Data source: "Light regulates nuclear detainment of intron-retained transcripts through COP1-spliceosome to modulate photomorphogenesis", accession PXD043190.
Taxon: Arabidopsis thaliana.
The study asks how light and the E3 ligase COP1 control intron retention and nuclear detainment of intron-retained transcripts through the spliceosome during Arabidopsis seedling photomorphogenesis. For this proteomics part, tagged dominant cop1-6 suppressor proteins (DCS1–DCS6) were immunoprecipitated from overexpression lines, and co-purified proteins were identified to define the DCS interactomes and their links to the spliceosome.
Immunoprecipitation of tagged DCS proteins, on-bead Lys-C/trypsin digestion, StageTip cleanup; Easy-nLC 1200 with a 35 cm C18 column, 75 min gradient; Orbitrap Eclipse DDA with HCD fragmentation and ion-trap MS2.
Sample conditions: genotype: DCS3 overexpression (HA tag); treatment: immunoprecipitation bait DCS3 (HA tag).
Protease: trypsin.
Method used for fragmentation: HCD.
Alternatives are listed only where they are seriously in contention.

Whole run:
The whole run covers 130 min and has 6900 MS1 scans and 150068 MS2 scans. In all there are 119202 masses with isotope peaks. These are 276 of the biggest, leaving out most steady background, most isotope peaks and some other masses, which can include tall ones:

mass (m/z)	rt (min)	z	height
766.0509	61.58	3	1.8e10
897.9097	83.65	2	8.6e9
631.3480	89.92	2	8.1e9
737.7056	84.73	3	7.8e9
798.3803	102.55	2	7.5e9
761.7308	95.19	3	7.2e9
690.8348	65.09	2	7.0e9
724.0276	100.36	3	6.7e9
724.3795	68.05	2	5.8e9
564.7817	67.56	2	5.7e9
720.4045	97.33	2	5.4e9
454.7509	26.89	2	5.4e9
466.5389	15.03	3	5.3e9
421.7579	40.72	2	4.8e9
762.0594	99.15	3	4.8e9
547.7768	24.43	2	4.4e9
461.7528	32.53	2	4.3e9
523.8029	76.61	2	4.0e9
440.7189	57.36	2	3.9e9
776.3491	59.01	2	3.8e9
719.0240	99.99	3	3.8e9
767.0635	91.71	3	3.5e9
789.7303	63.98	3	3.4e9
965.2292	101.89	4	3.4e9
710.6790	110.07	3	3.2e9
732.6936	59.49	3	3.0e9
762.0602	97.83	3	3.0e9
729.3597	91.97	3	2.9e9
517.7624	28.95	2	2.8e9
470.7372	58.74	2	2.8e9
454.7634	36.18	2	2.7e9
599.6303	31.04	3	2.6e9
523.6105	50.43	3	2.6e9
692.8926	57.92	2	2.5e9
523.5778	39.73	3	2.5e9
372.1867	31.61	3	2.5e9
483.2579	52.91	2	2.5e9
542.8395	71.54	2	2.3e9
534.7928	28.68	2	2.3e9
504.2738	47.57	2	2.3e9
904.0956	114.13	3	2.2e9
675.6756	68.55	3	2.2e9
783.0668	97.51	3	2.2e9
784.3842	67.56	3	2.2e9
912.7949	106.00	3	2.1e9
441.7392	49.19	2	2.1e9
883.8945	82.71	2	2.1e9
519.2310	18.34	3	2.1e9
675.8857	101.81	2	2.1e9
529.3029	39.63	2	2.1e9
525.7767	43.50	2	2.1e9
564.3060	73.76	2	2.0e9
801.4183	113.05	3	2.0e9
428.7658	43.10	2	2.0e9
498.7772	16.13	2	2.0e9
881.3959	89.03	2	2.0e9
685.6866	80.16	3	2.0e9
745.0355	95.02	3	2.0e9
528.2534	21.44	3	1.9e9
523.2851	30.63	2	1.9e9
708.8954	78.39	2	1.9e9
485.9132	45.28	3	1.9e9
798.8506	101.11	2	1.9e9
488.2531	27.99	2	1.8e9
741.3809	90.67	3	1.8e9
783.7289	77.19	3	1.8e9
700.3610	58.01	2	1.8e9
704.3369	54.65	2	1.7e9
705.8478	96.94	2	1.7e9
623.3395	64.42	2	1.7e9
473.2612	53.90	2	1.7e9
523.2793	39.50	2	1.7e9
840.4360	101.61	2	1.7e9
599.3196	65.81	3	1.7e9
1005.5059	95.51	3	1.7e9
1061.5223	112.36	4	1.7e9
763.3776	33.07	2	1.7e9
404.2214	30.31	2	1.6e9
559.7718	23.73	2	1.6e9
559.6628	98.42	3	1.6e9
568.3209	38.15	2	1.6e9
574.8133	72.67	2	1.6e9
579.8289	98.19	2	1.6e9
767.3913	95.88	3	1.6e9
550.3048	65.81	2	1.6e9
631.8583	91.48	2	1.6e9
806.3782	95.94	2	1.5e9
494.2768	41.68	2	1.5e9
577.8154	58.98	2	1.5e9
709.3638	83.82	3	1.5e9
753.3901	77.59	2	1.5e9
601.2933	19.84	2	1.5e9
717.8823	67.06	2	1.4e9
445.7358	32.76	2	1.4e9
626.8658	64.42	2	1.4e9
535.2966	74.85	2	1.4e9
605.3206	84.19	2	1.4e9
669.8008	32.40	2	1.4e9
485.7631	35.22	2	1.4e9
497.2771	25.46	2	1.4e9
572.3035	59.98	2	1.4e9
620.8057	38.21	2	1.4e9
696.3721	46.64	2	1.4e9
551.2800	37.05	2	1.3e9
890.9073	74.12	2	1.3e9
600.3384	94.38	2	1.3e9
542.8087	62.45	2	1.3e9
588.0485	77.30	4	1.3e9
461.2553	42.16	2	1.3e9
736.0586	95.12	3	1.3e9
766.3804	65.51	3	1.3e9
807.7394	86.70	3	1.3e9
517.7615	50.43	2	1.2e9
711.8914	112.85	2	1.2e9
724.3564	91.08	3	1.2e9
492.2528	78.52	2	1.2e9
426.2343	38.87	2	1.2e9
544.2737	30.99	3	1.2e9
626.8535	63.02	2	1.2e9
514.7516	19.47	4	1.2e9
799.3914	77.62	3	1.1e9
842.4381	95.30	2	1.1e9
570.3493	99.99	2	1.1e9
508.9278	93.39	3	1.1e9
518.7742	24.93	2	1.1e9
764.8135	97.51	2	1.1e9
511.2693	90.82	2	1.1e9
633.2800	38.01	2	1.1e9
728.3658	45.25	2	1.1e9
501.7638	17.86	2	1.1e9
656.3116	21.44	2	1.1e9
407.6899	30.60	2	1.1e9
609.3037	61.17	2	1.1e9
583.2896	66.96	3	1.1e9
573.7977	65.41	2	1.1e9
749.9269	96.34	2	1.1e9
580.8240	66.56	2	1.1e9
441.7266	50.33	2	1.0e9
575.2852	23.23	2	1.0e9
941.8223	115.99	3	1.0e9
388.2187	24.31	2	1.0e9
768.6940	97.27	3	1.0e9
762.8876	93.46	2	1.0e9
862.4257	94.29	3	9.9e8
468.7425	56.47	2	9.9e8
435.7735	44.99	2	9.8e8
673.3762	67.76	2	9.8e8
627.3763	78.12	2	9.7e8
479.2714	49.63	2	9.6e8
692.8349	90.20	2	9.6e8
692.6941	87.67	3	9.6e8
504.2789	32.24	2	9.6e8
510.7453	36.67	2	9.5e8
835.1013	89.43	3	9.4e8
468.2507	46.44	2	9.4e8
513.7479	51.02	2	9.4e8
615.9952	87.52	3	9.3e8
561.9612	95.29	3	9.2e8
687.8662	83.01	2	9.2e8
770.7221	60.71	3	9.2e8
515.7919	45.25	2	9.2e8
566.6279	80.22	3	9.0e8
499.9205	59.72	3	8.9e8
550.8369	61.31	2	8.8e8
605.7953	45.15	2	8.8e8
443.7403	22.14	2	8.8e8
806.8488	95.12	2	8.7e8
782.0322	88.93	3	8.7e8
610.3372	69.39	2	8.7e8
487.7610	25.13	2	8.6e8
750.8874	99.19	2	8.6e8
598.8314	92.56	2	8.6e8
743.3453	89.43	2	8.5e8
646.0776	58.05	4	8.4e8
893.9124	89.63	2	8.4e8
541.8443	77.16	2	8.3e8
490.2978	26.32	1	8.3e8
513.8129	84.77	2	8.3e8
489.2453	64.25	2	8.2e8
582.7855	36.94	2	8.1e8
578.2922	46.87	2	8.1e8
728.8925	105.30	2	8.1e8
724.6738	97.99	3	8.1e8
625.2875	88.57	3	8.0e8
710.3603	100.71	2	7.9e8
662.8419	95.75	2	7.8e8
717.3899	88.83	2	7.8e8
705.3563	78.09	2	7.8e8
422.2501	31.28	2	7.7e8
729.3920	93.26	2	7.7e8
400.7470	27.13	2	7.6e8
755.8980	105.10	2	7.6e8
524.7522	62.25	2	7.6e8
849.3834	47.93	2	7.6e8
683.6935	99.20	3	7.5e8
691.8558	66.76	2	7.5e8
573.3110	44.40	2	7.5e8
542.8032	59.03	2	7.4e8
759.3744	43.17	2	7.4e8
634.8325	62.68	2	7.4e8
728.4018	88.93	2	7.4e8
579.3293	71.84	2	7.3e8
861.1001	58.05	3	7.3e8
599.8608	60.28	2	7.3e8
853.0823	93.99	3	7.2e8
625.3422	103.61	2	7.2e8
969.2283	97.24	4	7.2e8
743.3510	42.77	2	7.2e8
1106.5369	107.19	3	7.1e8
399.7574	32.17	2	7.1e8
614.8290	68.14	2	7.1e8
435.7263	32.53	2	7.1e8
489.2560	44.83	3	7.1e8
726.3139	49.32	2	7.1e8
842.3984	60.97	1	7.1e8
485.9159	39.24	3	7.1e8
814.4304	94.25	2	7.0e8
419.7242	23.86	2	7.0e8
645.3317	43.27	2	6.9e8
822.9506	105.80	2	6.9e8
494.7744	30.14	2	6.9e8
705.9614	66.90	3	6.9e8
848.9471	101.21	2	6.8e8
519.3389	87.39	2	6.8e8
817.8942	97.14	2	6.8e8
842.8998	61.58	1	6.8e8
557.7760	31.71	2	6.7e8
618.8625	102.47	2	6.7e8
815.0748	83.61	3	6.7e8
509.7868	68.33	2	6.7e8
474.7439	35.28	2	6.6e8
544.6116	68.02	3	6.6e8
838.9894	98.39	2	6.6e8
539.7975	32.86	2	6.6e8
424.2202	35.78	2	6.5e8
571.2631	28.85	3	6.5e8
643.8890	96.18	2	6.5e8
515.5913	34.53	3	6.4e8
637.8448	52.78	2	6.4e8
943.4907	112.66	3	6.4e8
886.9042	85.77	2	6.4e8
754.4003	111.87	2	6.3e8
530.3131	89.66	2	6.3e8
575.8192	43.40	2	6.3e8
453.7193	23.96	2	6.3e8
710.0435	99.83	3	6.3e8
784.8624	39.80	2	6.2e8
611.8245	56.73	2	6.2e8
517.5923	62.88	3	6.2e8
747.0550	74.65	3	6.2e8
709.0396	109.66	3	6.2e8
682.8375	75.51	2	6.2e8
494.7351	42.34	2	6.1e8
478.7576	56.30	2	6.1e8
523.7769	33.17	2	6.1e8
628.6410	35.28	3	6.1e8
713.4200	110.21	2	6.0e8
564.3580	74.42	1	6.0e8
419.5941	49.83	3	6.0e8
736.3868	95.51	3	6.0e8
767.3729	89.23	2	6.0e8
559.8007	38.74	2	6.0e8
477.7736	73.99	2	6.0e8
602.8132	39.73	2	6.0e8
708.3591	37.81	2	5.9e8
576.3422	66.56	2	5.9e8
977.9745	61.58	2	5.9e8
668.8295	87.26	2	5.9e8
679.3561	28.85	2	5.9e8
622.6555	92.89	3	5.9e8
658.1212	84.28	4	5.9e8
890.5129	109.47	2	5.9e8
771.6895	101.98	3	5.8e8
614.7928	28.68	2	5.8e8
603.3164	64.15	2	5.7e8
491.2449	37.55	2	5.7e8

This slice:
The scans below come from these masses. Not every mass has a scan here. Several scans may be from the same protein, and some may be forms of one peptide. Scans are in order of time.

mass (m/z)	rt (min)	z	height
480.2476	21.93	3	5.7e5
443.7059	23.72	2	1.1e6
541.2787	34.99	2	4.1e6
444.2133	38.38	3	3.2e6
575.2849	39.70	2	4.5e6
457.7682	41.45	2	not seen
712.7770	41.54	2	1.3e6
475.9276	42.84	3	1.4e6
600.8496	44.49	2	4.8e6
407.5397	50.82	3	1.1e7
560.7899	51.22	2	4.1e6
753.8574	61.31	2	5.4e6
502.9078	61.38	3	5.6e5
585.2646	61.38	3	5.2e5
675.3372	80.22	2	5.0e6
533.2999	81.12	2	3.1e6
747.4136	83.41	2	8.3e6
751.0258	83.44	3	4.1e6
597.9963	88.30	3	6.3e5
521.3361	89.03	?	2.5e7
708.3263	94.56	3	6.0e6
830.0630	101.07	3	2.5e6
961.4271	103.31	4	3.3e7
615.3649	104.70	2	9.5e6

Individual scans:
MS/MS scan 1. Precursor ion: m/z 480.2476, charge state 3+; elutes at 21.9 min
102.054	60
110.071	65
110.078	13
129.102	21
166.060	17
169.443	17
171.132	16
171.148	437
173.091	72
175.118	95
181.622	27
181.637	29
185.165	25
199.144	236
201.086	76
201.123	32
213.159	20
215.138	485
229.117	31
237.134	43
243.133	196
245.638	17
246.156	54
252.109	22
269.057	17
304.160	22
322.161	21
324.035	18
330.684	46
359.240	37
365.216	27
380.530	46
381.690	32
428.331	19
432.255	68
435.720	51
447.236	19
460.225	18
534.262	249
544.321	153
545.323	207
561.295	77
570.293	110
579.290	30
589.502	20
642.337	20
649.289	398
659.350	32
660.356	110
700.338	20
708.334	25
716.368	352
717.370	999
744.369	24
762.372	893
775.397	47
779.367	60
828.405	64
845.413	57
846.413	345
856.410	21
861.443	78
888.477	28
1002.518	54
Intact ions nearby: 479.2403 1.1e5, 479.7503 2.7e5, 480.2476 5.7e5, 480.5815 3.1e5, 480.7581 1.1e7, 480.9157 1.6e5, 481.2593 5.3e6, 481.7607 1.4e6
Possible sequences:
1. AEVHNLDVEKER [very likely, 90%]
Labelled peaks: 175.118 -> y1 | 304.160 -> y2 | 432.255 -> y3 | 561.295 -> y4 | 660.356 -> y5 | 330.684 -> y5^2+ | 775.397 -> y6 | 888.477 -> y7 | 1002.518 -> y8 | 570.293 -> y9^2+ | 380.530 -> y9^3+ | 201.086 -> b2 | 779.367 -> b7 | 173.091 -> a2 | 102.054 -> imm(E) | 110.071 -> imm(H)
Likely also present: VVIDSNTGR, charge 2, m/z 480.76; its peaks: 199.144 -> b2 | 534.262 -> y5 | 649.289 -> y6 | 762.372 -> y7 | 861.443 -> y8

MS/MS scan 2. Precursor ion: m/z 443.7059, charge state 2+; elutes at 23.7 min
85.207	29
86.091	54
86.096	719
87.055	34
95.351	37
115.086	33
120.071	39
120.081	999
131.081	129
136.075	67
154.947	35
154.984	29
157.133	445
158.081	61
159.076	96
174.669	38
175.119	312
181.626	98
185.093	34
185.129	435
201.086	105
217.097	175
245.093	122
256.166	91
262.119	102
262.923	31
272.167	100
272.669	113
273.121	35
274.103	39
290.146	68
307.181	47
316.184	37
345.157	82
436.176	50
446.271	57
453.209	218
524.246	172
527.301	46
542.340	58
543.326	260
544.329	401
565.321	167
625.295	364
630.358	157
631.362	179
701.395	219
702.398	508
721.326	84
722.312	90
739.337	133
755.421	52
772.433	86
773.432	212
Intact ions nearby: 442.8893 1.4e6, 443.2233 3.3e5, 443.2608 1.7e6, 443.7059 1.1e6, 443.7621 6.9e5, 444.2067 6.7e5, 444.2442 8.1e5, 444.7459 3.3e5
Possible sequences:
1. FNTAYDR [near certain, 99%]
Labelled peaks: 175.119 -> y1 | 290.146 -> y2 | 453.209 -> y3 | 524.246 -> y4 | 625.295 -> y5 | 739.337 -> y6 | 262.119 -> b2 | 273.121 -> y2-17 | 721.326 -> y6-18 | 722.312 -> y6-17 | 245.093 -> b2-17 | 345.157 -> b3-18 | 87.055 -> imm(N) | 120.081 -> imm(F) | 136.075 -> imm(Y)

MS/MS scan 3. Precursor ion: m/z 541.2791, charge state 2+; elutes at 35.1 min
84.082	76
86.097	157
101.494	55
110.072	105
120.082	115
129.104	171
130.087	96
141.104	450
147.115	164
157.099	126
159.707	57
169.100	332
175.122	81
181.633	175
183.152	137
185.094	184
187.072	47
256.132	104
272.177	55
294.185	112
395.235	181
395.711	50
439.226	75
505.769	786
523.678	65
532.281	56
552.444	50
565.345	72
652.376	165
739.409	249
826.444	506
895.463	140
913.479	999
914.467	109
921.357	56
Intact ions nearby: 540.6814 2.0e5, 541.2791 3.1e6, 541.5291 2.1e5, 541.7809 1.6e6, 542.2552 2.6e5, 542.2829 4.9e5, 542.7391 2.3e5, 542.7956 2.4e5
Possible sequences:
1. APSSSSGLTFK [near certain, 99%]
Labelled peaks: 147.115 -> y1 | 294.185 -> y2 | 395.235 -> y3 | 565.345 -> y5 | 652.376 -> y6 | 739.409 -> y7 | 826.444 -> y8 | 913.479 -> y9 | 505.769 -> y10^2+ | 169.100 -> b2 | 256.132 -> b3 | 129.104 -> y1-18 | 130.087 -> y1-17 | 895.463 -> y9-18 | 141.104 -> a2 | 532.281 -> precursor-18^2+ | 157.099 -> internal-PS-28 | 185.094 -> internal-PS | 84.082 -> imm(K-17) | 86.097 -> imm(L/I) | 120.082 -> imm(F)

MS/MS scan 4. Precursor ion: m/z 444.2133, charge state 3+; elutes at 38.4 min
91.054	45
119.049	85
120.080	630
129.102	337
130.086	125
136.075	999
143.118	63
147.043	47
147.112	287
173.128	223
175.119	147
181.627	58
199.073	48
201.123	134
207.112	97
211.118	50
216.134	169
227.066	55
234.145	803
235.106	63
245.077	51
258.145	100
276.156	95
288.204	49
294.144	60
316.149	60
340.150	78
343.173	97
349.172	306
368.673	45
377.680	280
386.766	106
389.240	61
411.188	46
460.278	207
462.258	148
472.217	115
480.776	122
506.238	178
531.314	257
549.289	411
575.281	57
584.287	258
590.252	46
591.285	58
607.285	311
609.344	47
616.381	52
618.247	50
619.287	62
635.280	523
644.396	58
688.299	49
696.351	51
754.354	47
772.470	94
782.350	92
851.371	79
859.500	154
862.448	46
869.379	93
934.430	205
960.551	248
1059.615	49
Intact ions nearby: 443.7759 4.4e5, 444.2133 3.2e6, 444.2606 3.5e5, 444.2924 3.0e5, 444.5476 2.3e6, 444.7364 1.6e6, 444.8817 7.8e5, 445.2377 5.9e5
Possible sequences:
1. YARDEFSLDSK [near certain, 99%]
Labelled peaks: 147.112 -> y1 | 234.145 -> y2 | 349.172 -> y3 | 462.258 -> y4 | 549.289 -> y5 | 696.351 -> y6 | 584.287 -> y10^2+ | 235.106 -> b2 | 506.238 -> b4 | 635.280 -> b5 | 782.350 -> b6 | 869.379 -> b7 | 129.102 -> y1-18 | 130.086 -> y1-17 | 216.134 -> y2-18 | 575.281 -> y10-18^2+ | 618.247 -> b5-17 | 851.371 -> b7-18 | 207.112 -> a2 | 607.285 -> a5 | 754.354 -> a6 | 173.128 -> internal-SL-28 | 201.123 -> internal-SL | 316.149 -> internal-SLD | 343.173 -> internal-ARD | 472.217 -> internal-ARDE | 120.080 -> imm(F) | 136.075 -> imm(Y)
Likely also present: EDLAALEK, charge 2, m/z 444.74; its peaks: 245.077 -> b2 | 276.156 -> y2 | 389.240 -> y3 | 460.278 -> y4 | 531.314 -> y5 | 644.396 -> y6

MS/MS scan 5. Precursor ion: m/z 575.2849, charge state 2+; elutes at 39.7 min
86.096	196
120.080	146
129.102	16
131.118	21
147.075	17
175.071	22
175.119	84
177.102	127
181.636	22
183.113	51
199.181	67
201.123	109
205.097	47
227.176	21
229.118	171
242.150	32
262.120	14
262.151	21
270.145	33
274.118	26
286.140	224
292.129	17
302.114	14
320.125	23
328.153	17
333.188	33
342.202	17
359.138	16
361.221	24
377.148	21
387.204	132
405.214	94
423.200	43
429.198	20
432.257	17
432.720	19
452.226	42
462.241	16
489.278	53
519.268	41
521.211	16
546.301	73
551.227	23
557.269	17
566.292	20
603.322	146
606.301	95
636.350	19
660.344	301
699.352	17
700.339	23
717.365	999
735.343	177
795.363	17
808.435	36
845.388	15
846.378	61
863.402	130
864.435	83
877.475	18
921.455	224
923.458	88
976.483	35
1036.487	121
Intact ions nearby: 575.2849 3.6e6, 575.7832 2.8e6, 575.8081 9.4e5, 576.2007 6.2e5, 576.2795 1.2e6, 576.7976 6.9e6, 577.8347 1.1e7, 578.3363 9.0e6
Possible sequences:
1. LDGFGGGGGASVR [near certain, 99%]
Labelled peaks: 175.119 -> y1 | 361.221 -> y3 | 432.257 -> y4 | 489.278 -> y5 | 546.301 -> y6 | 603.322 -> y7 | 660.344 -> y8 | 717.365 -> y9 | 864.435 -> y10 | 432.720 -> y10^2+ | 921.455 -> y11 | 1036.487 -> y12 | 229.118 -> b2 | 286.140 -> b3 | 699.352 -> y9-18 | 700.339 -> y9-17 | 452.226 -> y11-18^2+ | 201.123 -> a2 | 177.102 -> internal-GF-28 | 205.097 -> internal-GF | 262.120 -> internal-GFG | 320.125 -> internal-DGF | 377.148 -> internal-DGFG | 86.096 -> imm(L/I) | 120.080 -> imm(F)

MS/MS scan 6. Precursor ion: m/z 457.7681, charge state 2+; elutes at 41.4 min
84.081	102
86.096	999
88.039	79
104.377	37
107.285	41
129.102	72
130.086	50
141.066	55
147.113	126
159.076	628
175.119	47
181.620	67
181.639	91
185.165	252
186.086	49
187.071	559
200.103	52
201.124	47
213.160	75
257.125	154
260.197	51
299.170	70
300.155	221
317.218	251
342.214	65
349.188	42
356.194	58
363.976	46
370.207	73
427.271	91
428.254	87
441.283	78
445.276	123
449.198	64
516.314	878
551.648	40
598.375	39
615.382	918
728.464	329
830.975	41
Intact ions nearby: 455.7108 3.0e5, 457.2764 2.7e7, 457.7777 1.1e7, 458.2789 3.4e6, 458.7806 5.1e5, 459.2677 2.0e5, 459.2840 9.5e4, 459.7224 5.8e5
Possible sequences:
1. DALVAQGLK [near certain, 99%]
Labelled peaks: 147.113 -> y1 | 260.197 -> y2 | 317.218 -> y3 | 445.276 -> y4 | 516.314 -> y5 | 615.382 -> y6 | 728.464 -> y7 | 187.071 -> b2 | 300.155 -> b3 | 129.102 -> y1-18 | 130.086 -> y1-17 | 428.254 -> y4-17 | 88.039 -> a1 | 159.076 -> a2 | 185.165 -> internal-LV-28 | 186.086 -> internal-QG | 200.103 -> internal-AQ | 213.160 -> internal-LV | 257.125 -> internal-AQG | 299.170 -> internal-VAQ | 356.194 -> internal-VAQG | 370.207 -> internal-AQGL | 84.081 -> imm(K-17) | 86.096 -> imm(L/I)

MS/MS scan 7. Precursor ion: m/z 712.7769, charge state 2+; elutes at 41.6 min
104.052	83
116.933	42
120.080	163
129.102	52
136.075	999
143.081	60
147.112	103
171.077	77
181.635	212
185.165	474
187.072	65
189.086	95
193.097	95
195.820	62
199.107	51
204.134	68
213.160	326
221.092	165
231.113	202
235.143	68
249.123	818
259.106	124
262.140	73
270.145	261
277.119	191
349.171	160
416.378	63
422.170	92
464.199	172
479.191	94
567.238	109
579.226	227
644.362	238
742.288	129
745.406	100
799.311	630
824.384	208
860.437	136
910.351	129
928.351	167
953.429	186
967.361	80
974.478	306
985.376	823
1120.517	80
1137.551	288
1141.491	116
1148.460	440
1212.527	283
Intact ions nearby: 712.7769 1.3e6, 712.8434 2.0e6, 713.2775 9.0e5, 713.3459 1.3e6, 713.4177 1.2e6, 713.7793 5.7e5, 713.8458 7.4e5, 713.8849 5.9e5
Possible sequences:
1. EFYGEGYDDSDK [near certain, 99%]
Labelled peaks: 147.112 -> y1 | 262.140 -> y2 | 349.171 -> y3 | 464.199 -> y4 | 579.226 -> y5 | 742.288 -> y6 | 799.311 -> y7 | 928.351 -> y8 | 985.376 -> y9 | 277.119 -> b2 | 129.102 -> y1-18 | 910.351 -> y8-18 | 967.361 -> y9-18 | 259.106 -> b2-18 | 422.170 -> b3-18 | 479.191 -> b4-18 | 249.123 -> a2 | 187.072 -> internal-GE | 193.097 -> internal-YG-28 | 221.092 -> internal-YG | 120.080 -> imm(F) | 136.075 -> imm(Y)

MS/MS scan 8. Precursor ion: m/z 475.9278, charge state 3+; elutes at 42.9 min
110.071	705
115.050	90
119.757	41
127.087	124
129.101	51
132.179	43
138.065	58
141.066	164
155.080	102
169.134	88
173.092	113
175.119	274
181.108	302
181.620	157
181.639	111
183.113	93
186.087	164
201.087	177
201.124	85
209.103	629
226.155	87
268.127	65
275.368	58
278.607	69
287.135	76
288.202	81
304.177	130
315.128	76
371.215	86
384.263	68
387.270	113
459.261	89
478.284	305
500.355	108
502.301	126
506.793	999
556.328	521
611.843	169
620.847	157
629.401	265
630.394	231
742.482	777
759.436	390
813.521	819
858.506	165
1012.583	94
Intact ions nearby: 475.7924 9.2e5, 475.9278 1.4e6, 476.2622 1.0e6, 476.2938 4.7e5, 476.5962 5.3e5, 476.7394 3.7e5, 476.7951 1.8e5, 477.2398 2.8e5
Possible sequences:
1. GGAEVGPVEKDVIR [near certain, 99%]
Labelled peaks: 175.119 -> y1 | 288.202 -> y2 | 387.270 -> y3 | 502.301 -> y4 | 630.394 -> y5 | 759.436 -> y6 | 858.506 -> y7 | 478.284 -> y8^2+ | 1012.583 -> y9 | 506.793 -> y9^2+ | 556.328 -> y10^2+ | 620.847 -> y11^2+ | 115.050 -> b2 | 186.087 -> b3 | 315.128 -> b4 | 371.215 -> y6-18^2+ | 611.843 -> y11-18^2+ | 287.135 -> a4 | 127.087 -> internal-GP-28 | 155.080 -> internal-GP | 173.092 -> internal-AE-28 | 201.087 -> internal-AE

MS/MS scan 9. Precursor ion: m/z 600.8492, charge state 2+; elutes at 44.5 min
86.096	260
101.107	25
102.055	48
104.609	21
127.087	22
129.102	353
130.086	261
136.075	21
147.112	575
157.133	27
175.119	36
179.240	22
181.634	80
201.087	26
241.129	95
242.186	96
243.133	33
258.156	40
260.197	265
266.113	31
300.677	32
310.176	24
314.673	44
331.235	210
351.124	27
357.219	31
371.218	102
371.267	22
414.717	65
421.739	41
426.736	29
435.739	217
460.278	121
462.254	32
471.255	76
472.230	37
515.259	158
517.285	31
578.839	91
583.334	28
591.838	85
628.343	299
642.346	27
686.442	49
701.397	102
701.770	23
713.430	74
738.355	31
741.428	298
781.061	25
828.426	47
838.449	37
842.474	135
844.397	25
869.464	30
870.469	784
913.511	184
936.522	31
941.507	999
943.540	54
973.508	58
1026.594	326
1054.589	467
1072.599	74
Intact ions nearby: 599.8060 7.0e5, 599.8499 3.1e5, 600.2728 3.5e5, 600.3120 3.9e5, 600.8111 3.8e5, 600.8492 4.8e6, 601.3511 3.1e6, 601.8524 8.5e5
Possible sequences:
1. TRQELIEALK [near certain, 99%]
Labelled peaks: 147.112 -> y1 | 260.197 -> y2 | 331.235 -> y3 | 460.278 -> y4 | 686.442 -> y6 | 943.540 -> y8 | 258.156 -> b2 | 515.259 -> b4 | 628.343 -> b5 | 314.673 -> b5^2+ | 741.428 -> b6 | 371.218 -> b6^2+ | 870.469 -> b7 | 435.739 -> b7^2+ | 941.507 -> b8 | 471.255 -> b8^2+ | 1054.589 -> b9 | 129.102 -> y1-18 | 130.086 -> y1-17 | 242.186 -> y2-18 | 241.129 -> b2-17 | 426.736 -> b7-18^2+ | 462.254 -> b8-18^2+ | 713.430 -> a6 | 842.474 -> a7 | 913.511 -> a8 | 1026.594 -> a9 | 201.087 -> internal-EA | 243.133 -> internal-EL | 86.096 -> imm(L/I) | 101.107 -> imm(K) | 102.055 -> imm(E)

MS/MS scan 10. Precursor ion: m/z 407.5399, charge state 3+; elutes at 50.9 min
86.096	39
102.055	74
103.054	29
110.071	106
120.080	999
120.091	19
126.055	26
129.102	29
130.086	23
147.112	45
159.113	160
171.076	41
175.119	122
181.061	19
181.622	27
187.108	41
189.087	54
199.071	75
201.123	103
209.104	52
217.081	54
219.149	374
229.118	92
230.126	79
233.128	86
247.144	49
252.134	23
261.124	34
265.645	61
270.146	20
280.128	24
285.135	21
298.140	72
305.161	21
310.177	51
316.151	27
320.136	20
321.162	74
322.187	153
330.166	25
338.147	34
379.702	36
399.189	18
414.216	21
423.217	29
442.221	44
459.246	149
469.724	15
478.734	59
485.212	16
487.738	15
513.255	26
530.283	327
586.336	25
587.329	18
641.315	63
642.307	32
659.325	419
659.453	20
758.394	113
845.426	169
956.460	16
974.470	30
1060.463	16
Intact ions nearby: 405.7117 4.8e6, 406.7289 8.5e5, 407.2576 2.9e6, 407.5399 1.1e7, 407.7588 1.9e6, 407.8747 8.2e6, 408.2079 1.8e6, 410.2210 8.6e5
Possible sequences:
1. FVESVEAHFR [near certain, 99%]
Labelled peaks: 175.119 -> y1 | 322.187 -> y2 | 459.246 -> y3 | 230.126 -> y3^2+ | 530.283 -> y4 | 265.645 -> y4^2+ | 659.325 -> y5 | 330.166 -> y5^2+ | 758.394 -> y6 | 379.702 -> y6^2+ | 845.426 -> y7 | 423.217 -> y7^2+ | 974.470 -> y8 | 487.738 -> y8^2+ | 247.144 -> b2 | 305.161 -> y2-17 | 442.221 -> y3-17 | 513.255 -> y4-17 | 641.315 -> y5-18 | 321.162 -> y5-18^2+ | 414.216 -> y7-18^2+ | 956.460 -> y8-18 | 478.734 -> y8-18^2+ | 219.149 -> a2 | 159.113 -> internal-SV-28 | 187.108 -> internal-SV | 189.087 -> internal-ES-28 | 199.071 -> internal-ES-18 | 201.123 -> internal-VE-28 | 209.104 -> internal-AH | 217.081 -> internal-ES | 229.118 -> internal-VE | 285.135 -> internal-HF | 298.140 -> internal-VES-18 | 316.151 -> internal-VES | 320.136 -> internal-EAH-18 | 338.147 -> internal-EAH | 485.212 -> internal-EAHF | 102.055 -> imm(E) | 110.071 -> imm(H) | 120.080 -> imm(F)

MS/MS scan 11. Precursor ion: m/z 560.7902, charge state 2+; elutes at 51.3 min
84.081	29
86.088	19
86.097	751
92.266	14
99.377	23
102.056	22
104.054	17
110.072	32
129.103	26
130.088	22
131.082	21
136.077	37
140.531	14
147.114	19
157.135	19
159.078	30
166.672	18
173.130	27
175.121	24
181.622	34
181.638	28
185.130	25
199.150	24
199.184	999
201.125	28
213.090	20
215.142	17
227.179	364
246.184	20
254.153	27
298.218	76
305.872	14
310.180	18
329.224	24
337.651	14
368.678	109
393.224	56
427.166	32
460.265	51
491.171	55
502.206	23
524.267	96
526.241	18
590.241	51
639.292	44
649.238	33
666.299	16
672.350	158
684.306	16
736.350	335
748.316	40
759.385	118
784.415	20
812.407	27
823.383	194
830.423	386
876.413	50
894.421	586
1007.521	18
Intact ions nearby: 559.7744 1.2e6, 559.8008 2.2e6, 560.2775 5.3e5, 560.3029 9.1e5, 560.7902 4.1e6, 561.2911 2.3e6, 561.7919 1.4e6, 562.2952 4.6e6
Possible sequences:
1. LIASPDMM(+15.99)VK [very likely, 95%]
Labelled peaks: 147.114 -> y1 | 246.184 -> y2 | 393.224 -> y3 | 524.267 -> y4 | 639.292 -> y5 | 736.350 -> y6 | 368.678 -> y6^2+ | 823.383 -> y7 | 894.421 -> y8 | 227.179 -> b2 | 298.218 -> b3 | 129.103 -> y1-18 | 130.088 -> y1-17 | 329.224 -> y3-64 | 460.265 -> y4-64 | 672.350 -> y6-64 | 759.385 -> y7-64 | 830.423 -> y8-64 | 876.413 -> y8-18 | 199.184 -> a2 | 131.082 -> internal-AS-28 | 157.135 -> internal-IA-28 | 159.078 -> internal-AS | 185.130 -> internal-IA | 213.090 -> internal-PD | 491.171 -> internal-PDMM(+15.99) | 590.241 -> internal-PDMM(+15.99)V | 84.081 -> imm(K-17) | 86.097 -> imm(L/I) | 104.054 -> imm(M)

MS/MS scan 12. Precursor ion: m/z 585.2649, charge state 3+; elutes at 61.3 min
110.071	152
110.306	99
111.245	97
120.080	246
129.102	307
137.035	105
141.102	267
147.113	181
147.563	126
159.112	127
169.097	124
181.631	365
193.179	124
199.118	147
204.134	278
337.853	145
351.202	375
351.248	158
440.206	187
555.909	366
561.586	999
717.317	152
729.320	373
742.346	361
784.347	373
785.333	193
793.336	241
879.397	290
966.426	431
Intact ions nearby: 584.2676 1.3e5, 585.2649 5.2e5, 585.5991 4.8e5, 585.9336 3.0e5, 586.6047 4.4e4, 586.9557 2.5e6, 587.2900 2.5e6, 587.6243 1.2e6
Possible sequences:
1. APQENFTSHDFEFGK [near certain, 99%]
Labelled peaks: 147.113 -> y1 | 204.134 -> y2 | 351.202 -> y3 | 742.346 -> y6 | 879.397 -> y7 | 440.206 -> y7^2+ | 966.426 -> y8 | 729.320 -> y12^2+ | 561.586 -> y14^3+ | 169.097 -> b2 | 129.102 -> y1-18 | 784.347 -> y13-18^2+ | 141.102 -> a2 | 717.317 -> internal-PQENFT | 110.071 -> imm(H) | 120.080 -> imm(F)

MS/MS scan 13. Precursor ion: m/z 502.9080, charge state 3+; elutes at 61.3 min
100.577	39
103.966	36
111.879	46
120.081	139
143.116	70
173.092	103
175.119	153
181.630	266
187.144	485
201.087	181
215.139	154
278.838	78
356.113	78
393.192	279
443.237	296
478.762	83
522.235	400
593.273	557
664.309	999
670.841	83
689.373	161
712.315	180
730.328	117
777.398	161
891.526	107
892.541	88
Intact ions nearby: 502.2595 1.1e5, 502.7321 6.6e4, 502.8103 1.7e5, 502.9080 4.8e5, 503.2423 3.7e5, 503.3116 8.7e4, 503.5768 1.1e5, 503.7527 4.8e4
Possible sequences:
1. TIAEEDAIAAESMR [near certain, 99%]
Labelled peaks: 175.119 -> y1 | 393.192 -> y3 | 522.235 -> y4 | 593.273 -> y5 | 664.309 -> y6 | 777.398 -> y7 | 215.139 -> b2 | 730.328 -> b7 | 712.315 -> b7-18 | 187.144 -> a2 | 173.092 -> internal-AE-28 | 201.087 -> internal-AE

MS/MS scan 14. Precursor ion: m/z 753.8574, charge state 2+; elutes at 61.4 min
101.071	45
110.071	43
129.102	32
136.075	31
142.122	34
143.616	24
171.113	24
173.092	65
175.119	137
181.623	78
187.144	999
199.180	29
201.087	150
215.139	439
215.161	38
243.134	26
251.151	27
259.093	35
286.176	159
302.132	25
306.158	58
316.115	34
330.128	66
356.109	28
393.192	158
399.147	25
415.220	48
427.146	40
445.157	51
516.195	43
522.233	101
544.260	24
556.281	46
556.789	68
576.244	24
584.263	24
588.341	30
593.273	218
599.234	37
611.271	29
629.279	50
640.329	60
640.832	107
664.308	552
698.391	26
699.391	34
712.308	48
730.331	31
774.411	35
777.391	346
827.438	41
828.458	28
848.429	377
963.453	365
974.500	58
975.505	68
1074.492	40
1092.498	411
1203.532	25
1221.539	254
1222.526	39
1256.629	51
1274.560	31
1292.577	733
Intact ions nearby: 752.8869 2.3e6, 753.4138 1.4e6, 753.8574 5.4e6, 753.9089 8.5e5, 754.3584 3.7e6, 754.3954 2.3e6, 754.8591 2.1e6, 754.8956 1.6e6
Same neutral mass as scan 13, at another charge and at about the same time. The peaks in common include that scan's b2, b7, y1, y3, y4, y5, y6 and y7.
Possible sequences:
1. TIAEEDAIAAESMR [near certain, 99%]
Labelled peaks: 175.119 -> y1 | 306.158 -> y2 | 393.192 -> y3 | 522.233 -> y4 | 593.273 -> y5 | 664.308 -> y6 | 777.391 -> y7 | 848.429 -> y8 | 963.453 -> y9 | 1092.498 -> y10 | 1221.539 -> y11 | 611.271 -> y11^2+ | 1292.577 -> y12 | 215.139 -> b2 | 286.176 -> b3 | 415.220 -> b4 | 544.260 -> b5 | 730.331 -> b7 | 576.244 -> y5-17 | 1074.492 -> y10-18 | 1203.532 -> y11-18 | 1274.560 -> y12-18 | 712.308 -> b7-18 | 187.144 -> a2 | 173.092 -> internal-AE-28 | 201.087 -> internal-AE | 259.093 -> internal-EE | 316.115 -> internal-EDA | 330.128 -> internal-AEE | 445.157 -> internal-AEED

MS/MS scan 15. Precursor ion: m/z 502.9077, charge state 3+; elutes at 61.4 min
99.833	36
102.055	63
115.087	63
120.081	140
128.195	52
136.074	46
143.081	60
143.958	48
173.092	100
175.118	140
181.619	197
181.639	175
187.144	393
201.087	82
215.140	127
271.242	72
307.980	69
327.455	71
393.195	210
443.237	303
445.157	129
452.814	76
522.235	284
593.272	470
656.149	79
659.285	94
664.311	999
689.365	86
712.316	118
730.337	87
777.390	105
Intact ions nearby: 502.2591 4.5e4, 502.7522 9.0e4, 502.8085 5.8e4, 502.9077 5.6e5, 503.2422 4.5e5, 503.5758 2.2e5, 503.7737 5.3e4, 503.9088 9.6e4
The same precursor as scan 13 and at about the same time. Shared peaks include scan 13's b2, b7, y1, y3, y4, y5, y6 and y7.
Possible sequences:
1. TIAEEDAIAAESMR [near certain, 99%]
Labelled peaks: 175.118 -> y1 | 393.195 -> y3 | 522.235 -> y4 | 593.272 -> y5 | 664.311 -> y6 | 777.390 -> y7 | 215.140 -> b2 | 659.285 -> b6 | 730.337 -> b7 | 712.316 -> b7-18 | 187.144 -> a2 | 115.087 -> internal-AA-28 | 143.081 -> internal-AA | 173.092 -> internal-AE-28 | 201.087 -> internal-AE | 445.157 -> internal-AEED | 102.055 -> imm(E)

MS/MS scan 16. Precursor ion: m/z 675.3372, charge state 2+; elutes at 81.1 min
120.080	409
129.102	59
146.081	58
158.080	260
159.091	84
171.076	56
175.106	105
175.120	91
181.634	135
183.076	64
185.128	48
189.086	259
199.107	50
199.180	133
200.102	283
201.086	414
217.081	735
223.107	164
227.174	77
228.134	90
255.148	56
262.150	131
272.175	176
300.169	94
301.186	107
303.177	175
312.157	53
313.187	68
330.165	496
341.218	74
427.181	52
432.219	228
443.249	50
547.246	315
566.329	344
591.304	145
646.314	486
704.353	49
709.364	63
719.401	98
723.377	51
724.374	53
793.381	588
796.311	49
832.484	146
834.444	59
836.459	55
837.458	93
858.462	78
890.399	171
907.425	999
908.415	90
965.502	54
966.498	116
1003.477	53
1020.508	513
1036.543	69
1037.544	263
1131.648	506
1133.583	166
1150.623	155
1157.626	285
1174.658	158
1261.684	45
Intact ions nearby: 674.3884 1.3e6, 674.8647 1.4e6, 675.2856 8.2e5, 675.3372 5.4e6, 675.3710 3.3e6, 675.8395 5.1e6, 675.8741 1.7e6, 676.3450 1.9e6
Possible sequences:
1. SELLNFVDEQR [near certain, 99%]
Labelled peaks: 175.120 -> y1 | 303.177 -> y2 | 432.219 -> y3 | 547.246 -> y4 | 646.314 -> y5 | 793.381 -> y6 | 907.425 -> y7 | 1020.508 -> y8 | 1133.583 -> y9 | 217.081 -> b2 | 330.165 -> b3 | 443.249 -> b4 | 704.353 -> b6 | 890.399 -> y7-17 | 1003.477 -> y8-17 | 312.157 -> b3-18 | 189.086 -> a2 | 199.180 -> internal-LL-28 | 227.174 -> internal-LL | 228.134 -> internal-LN | 341.218 -> internal-LLN | 120.080 -> imm(F)

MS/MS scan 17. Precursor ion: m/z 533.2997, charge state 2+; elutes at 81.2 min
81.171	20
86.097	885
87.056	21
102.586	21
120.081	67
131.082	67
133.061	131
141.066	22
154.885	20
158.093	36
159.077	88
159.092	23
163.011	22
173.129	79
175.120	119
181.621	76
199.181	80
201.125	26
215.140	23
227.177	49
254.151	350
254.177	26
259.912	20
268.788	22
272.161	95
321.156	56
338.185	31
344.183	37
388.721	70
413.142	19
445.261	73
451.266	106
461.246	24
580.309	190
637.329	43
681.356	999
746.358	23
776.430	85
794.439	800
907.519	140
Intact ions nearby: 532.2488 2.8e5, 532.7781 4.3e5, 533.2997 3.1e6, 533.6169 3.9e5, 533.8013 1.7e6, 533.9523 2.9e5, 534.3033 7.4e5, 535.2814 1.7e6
Possible sequences:
1. ASILTELYR [near certain, 99%]
Labelled peaks: 175.120 -> y1 | 338.185 -> y2 | 451.266 -> y3 | 580.309 -> y4 | 681.356 -> y5 | 794.439 -> y6 | 907.519 -> y7 | 159.077 -> b2 | 272.161 -> b3 | 158.093 -> y1-17 | 321.156 -> y2-17 | 776.430 -> y6-18 | 388.721 -> y6-18^2+ | 445.261 -> y7-18^2+ | 141.066 -> b2-18 | 254.151 -> b3-18 | 131.082 -> a2 | 173.129 -> internal-SI-28 | 199.181 -> internal-IL-28 | 201.125 -> internal-SI | 215.140 -> internal-LT | 227.177 -> internal-IL | 344.183 -> internal-LTE | 86.097 -> imm(L/I)

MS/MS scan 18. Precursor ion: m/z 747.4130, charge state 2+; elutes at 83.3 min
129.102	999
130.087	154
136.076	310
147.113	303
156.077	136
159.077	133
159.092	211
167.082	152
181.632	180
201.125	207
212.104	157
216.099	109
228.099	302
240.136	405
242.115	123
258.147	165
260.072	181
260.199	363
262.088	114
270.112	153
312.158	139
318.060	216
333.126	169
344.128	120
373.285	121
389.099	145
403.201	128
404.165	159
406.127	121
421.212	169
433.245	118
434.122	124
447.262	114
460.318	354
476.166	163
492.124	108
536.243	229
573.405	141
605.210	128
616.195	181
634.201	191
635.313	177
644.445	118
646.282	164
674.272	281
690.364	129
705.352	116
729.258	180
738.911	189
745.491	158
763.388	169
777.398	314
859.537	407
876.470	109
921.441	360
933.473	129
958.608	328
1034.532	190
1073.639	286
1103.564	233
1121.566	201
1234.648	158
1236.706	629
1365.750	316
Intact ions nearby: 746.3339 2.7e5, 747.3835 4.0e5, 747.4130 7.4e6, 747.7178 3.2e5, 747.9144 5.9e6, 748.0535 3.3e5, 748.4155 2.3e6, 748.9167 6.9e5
Possible sequences:
1. KEYDVNTAISLLK [near certain, 99%]
Labelled peaks: 147.113 -> y1 | 260.199 -> y2 | 373.285 -> y3 | 460.318 -> y4 | 573.405 -> y5 | 644.445 -> y6 | 745.491 -> y7 | 859.537 -> y8 | 958.608 -> y9 | 1073.639 -> y10 | 1236.706 -> y11 | 1365.750 -> y12 | 258.147 -> b2 | 421.212 -> b3 | 536.243 -> b4 | 635.313 -> b5 | 921.441 -> b8 | 1034.532 -> b9 | 1121.566 -> b10 | 1234.648 -> b11 | 129.102 -> y1-18 | 130.087 -> y1-17 | 240.136 -> b2-18 | 403.201 -> b3-18 | 1103.564 -> b10-18 | 738.911 -> precursor-17^2+ | 201.125 -> internal-IS | 216.099 -> internal-NT | 136.076 -> imm(Y)

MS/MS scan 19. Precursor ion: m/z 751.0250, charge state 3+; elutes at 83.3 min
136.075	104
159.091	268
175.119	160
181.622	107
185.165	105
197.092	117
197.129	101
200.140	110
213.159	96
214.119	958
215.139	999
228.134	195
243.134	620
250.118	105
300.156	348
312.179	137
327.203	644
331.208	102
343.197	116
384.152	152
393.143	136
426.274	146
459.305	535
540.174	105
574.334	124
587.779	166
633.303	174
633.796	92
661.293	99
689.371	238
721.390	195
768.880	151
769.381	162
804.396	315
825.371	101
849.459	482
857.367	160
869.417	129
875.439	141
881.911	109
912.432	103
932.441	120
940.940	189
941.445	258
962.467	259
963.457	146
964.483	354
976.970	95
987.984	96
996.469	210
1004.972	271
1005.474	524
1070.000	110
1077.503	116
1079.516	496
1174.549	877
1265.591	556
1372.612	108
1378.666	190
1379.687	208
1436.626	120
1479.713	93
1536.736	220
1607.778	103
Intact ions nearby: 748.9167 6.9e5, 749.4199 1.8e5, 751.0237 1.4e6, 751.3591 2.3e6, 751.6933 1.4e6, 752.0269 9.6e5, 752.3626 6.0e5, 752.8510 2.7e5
Possible sequences:
1. LEGAGSEAGTLWDDGAFDGVRK [near certain, 99%]
Labelled peaks: 459.305 -> y4 | 574.334 -> y5 | 721.390 -> y6 | 849.459 -> y8 | 964.483 -> y9 | 1079.516 -> y10 | 1265.591 -> y11 | 633.303 -> y11^2+ | 1378.666 -> y12 | 1479.713 -> y13 | 1536.736 -> y14 | 768.880 -> y14^2+ | 1607.778 -> y15 | 804.396 -> y15^2+ | 912.432 -> y17^2+ | 940.940 -> y18^2+ | 1004.972 -> y20^2+ | 243.134 -> b2 | 300.156 -> b3 | 932.441 -> y18-17^2+ | 996.469 -> y20-17^2+ | 215.139 -> a2 | 343.197 -> internal-AGTL | 159.091 -> imm(W) | 769.381 -> y14^2+ isotope | 941.445 -> y18^2+ isotope | 1005.474 -> y20^2+ isotope

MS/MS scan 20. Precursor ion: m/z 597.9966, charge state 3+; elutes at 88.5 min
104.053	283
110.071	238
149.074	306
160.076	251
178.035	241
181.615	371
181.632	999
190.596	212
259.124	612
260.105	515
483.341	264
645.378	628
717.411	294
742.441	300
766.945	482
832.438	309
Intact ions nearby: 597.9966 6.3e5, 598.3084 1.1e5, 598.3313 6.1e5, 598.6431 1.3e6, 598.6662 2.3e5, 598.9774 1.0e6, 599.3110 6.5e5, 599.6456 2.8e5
Possible sequences:
1. MQVGSPISLHSINPLAK [very likely, 90%]
Labelled peaks: 742.441 -> y7 | 645.378 -> y12^2+ | 717.411 -> y14^2+ | 766.945 -> y15^2+ | 260.105 -> b2 | 104.053 -> imm(M) | 110.071 -> imm(H)

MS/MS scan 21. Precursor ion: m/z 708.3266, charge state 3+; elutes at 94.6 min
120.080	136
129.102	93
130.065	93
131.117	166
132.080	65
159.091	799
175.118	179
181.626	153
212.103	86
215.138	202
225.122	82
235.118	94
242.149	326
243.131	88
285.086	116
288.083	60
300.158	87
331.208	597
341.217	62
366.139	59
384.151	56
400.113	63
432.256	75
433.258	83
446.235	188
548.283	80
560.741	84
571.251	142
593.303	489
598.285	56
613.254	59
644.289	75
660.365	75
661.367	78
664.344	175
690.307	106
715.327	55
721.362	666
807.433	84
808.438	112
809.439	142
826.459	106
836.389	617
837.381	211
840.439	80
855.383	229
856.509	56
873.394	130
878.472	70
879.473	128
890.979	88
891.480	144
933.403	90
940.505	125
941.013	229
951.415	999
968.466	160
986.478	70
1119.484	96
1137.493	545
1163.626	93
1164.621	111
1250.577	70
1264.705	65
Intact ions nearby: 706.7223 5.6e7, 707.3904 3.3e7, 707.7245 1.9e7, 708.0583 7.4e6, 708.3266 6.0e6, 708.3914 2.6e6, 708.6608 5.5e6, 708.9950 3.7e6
Against scan 19, the neutral mass is about 128.10 Da lighter. Shared peaks include scan 19's b2 and b3. Shifted by that mass: that scan's y4 to 331.208 (y3 here), y5 to 446.235 (y4 here), y6 to 593.303 (y5 here), y8 to 721.362 (y7 here), y9 to 836.389 (y8 here).
Possible sequences:
1. LEGAGSEAGTLWDDGAFDGVR [near certain, 99%]
Labelled peaks: 175.118 -> y1 | 331.208 -> y3 | 446.235 -> y4 | 593.303 -> y5 | 664.344 -> y6 | 721.362 -> y7 | 836.389 -> y8 | 951.415 -> y9 | 1137.493 -> y10 | 1250.577 -> y11 | 243.131 -> b2 | 300.158 -> b3 | 644.289 -> b7 | 715.327 -> b8 | 873.394 -> b10 | 986.478 -> b11 | 933.403 -> y9-18 | 1119.484 -> y10-18 | 560.741 -> y10-17^2+ | 225.122 -> b2-18 | 855.383 -> b10-18 | 968.466 -> b11-18 | 215.138 -> a2 | 288.083 -> internal-DDG | 120.080 -> imm(F) | 159.091 -> imm(W)

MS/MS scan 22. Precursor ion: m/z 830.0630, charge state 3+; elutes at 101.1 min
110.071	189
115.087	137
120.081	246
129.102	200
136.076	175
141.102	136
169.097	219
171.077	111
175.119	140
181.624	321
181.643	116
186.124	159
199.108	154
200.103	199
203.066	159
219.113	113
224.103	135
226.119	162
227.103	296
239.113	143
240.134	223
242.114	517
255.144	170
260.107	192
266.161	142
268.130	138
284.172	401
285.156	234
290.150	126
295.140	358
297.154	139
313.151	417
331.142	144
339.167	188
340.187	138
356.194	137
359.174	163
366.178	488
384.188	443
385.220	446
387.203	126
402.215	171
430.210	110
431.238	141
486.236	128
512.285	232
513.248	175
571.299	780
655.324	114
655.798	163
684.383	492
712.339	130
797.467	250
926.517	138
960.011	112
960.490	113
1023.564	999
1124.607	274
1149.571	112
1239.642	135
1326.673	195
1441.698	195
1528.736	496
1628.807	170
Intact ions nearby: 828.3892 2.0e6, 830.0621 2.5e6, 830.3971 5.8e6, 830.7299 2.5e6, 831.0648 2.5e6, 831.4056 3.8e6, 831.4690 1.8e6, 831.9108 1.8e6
Possible sequences:
1. SGPAAFAAGMVSDSDTPEIIWTHK [near certain, 99%]
Labelled peaks: 284.172 -> y2 | 385.220 -> y3 | 571.299 -> y4 | 684.383 -> y5 | 797.467 -> y6 | 926.517 -> y7 | 1023.564 -> y8 | 512.285 -> y8^2+ | 1124.607 -> y9 | 1239.642 -> y10 | 1326.673 -> y11 | 1441.698 -> y12 | 1528.736 -> y13 | 242.114 -> b3 | 313.151 -> b4 | 384.188 -> b5 | 129.102 -> y1-18 | 266.161 -> y2-18 | 224.103 -> b3-18 | 295.140 -> b4-18 | 366.178 -> b5-18 | 513.248 -> b6-18 | 655.324 -> b8-18 | 712.339 -> b9-18 | 285.156 -> a4 | 356.194 -> a5 | 141.102 -> internal-PA-28 | 169.097 -> internal-PA | 199.108 -> internal-TP | 200.103 -> internal-AAG | 203.066 -> internal-SD | 219.113 -> internal-AF | 226.119 -> internal-GPA | 227.103 -> internal-PE | 239.113 -> internal-TH | 240.134 -> internal-PAA | 260.107 -> internal-AGM | 290.150 -> internal-AAF | 297.154 -> internal-GPAA | 331.142 -> internal-AAGM | 340.187 -> internal-PEI | 359.174 -> internal-AGMV | 387.203 -> internal-PAAF | 110.071 -> imm(H) | 120.081 -> imm(F)

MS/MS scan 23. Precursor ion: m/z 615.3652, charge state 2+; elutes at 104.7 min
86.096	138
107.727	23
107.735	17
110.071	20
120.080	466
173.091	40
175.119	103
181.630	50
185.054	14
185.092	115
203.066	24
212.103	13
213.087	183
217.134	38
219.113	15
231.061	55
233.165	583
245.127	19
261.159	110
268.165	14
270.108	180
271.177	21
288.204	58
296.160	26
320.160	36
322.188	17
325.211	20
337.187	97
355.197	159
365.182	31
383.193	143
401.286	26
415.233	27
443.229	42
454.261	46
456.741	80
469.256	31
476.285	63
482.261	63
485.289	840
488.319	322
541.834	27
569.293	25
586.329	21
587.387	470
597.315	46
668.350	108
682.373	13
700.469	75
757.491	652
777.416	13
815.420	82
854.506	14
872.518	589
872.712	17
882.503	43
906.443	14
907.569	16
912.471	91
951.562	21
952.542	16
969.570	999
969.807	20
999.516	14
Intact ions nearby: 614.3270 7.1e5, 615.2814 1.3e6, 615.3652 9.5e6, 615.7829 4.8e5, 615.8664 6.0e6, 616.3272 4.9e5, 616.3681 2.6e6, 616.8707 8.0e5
Possible sequences:
1. FLPDGLVSIIR [near certain, 99%]
Labelled peaks: 175.119 -> y1 | 288.204 -> y2 | 401.286 -> y3 | 488.319 -> y4 | 587.387 -> y5 | 700.469 -> y6 | 757.491 -> y7 | 872.518 -> y8 | 969.570 -> y9 | 485.289 -> y9^2+ | 541.834 -> y10^2+ | 261.159 -> b2 | 271.177 -> y2-17 | 854.506 -> y8-18 | 951.562 -> y9-18 | 952.542 -> y9-17 | 476.285 -> y9-18^2+ | 233.165 -> a2 | 185.092 -> internal-PD-28 | 213.087 -> internal-PD | 270.108 -> internal-PDG | 383.193 -> internal-LPDG | 482.261 -> internal-PDGLV | 569.293 -> internal-PDGLVS | 86.096 -> imm(L/I) | 120.080 -> imm(F)

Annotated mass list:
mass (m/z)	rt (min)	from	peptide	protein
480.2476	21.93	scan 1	AEVHNLDVEKER	GRV2
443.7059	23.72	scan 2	FNTAYDR	CSN6A
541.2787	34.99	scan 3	APSSSSGLTFK	CSN6A (or a close relative)
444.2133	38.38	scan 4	YARDEFSLDSK	RABA4A
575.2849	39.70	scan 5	LDGFGGGGGASVR	GRV2
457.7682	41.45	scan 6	DALVAQGLK	GRV2
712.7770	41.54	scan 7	EFYGEGYDDSDK	AXS1 (or a close relative)
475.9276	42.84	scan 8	GGAEVGPVEKDVIR	GRV2
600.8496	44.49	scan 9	TRQELIEALK	GRV2
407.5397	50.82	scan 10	FVESVEAHFR	RPL1
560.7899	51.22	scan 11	LIASPDMM(+15.99)VK	RPL1
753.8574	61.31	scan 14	TIAEEDAIAAESMR	GRV2
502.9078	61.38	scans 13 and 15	TIAEEDAIAAESMR	GRV2
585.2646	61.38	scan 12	APQENFTSHDFEFGK	PDPK1
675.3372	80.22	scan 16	SELLNFVDEQR	GRV2
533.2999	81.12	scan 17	ASILTELYR	GRV2
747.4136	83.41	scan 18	KEYDVNTAISLLK	RPL1
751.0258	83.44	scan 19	LEGAGSEAGTLWDDGAFDGVRK	JAL34
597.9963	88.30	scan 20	MQVGSPISLHSINPLAK	T27G7.21 (Q9SJE0)
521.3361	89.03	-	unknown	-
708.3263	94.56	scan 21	LEGAGSEAGTLWDDGAFDGVR	JAL34
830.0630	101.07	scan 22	SGPAAFAAGMVSDSDTPEIIWTHK	GRV2
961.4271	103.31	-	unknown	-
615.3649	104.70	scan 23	FLPDGLVSIIR	GRV2

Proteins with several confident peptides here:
- Scans 1, 5, 6, 8, 9, 13, 14, 15, 16, 17, 22 and 23: 10 peptides of DnaJ homolog subfamily C GRV2 (GRV2, F4IVL6). These scans cover residues 111-119, 669-682, 925-946, 1053-1065, 1175-1188, 1380-1403, 1874-1884, 2164-2174 and 2434-2442 of its 2554 residues.
- Scans 2 and 3: 2 peptides of COP9 signalosome complex subunit 6a (CSN6A, Q8W206). These scans cover residues 2-12 and 300-306 of its 317 residues. 1 of the peptides could also come from a close relative.
- Scans 10, 11 and 18: 3 peptides of Large ribosomal subunit protein uL1c (RPL1, Q9LY66). These scans cover residues 127-139, 146-155 and 222-231 of its 346 residues.
- Scans 19 and 21: 2 peptides of Jacalin-related lectin 34 (JAL34, O04310). These scans cover residues 563-584 of its 705 residues.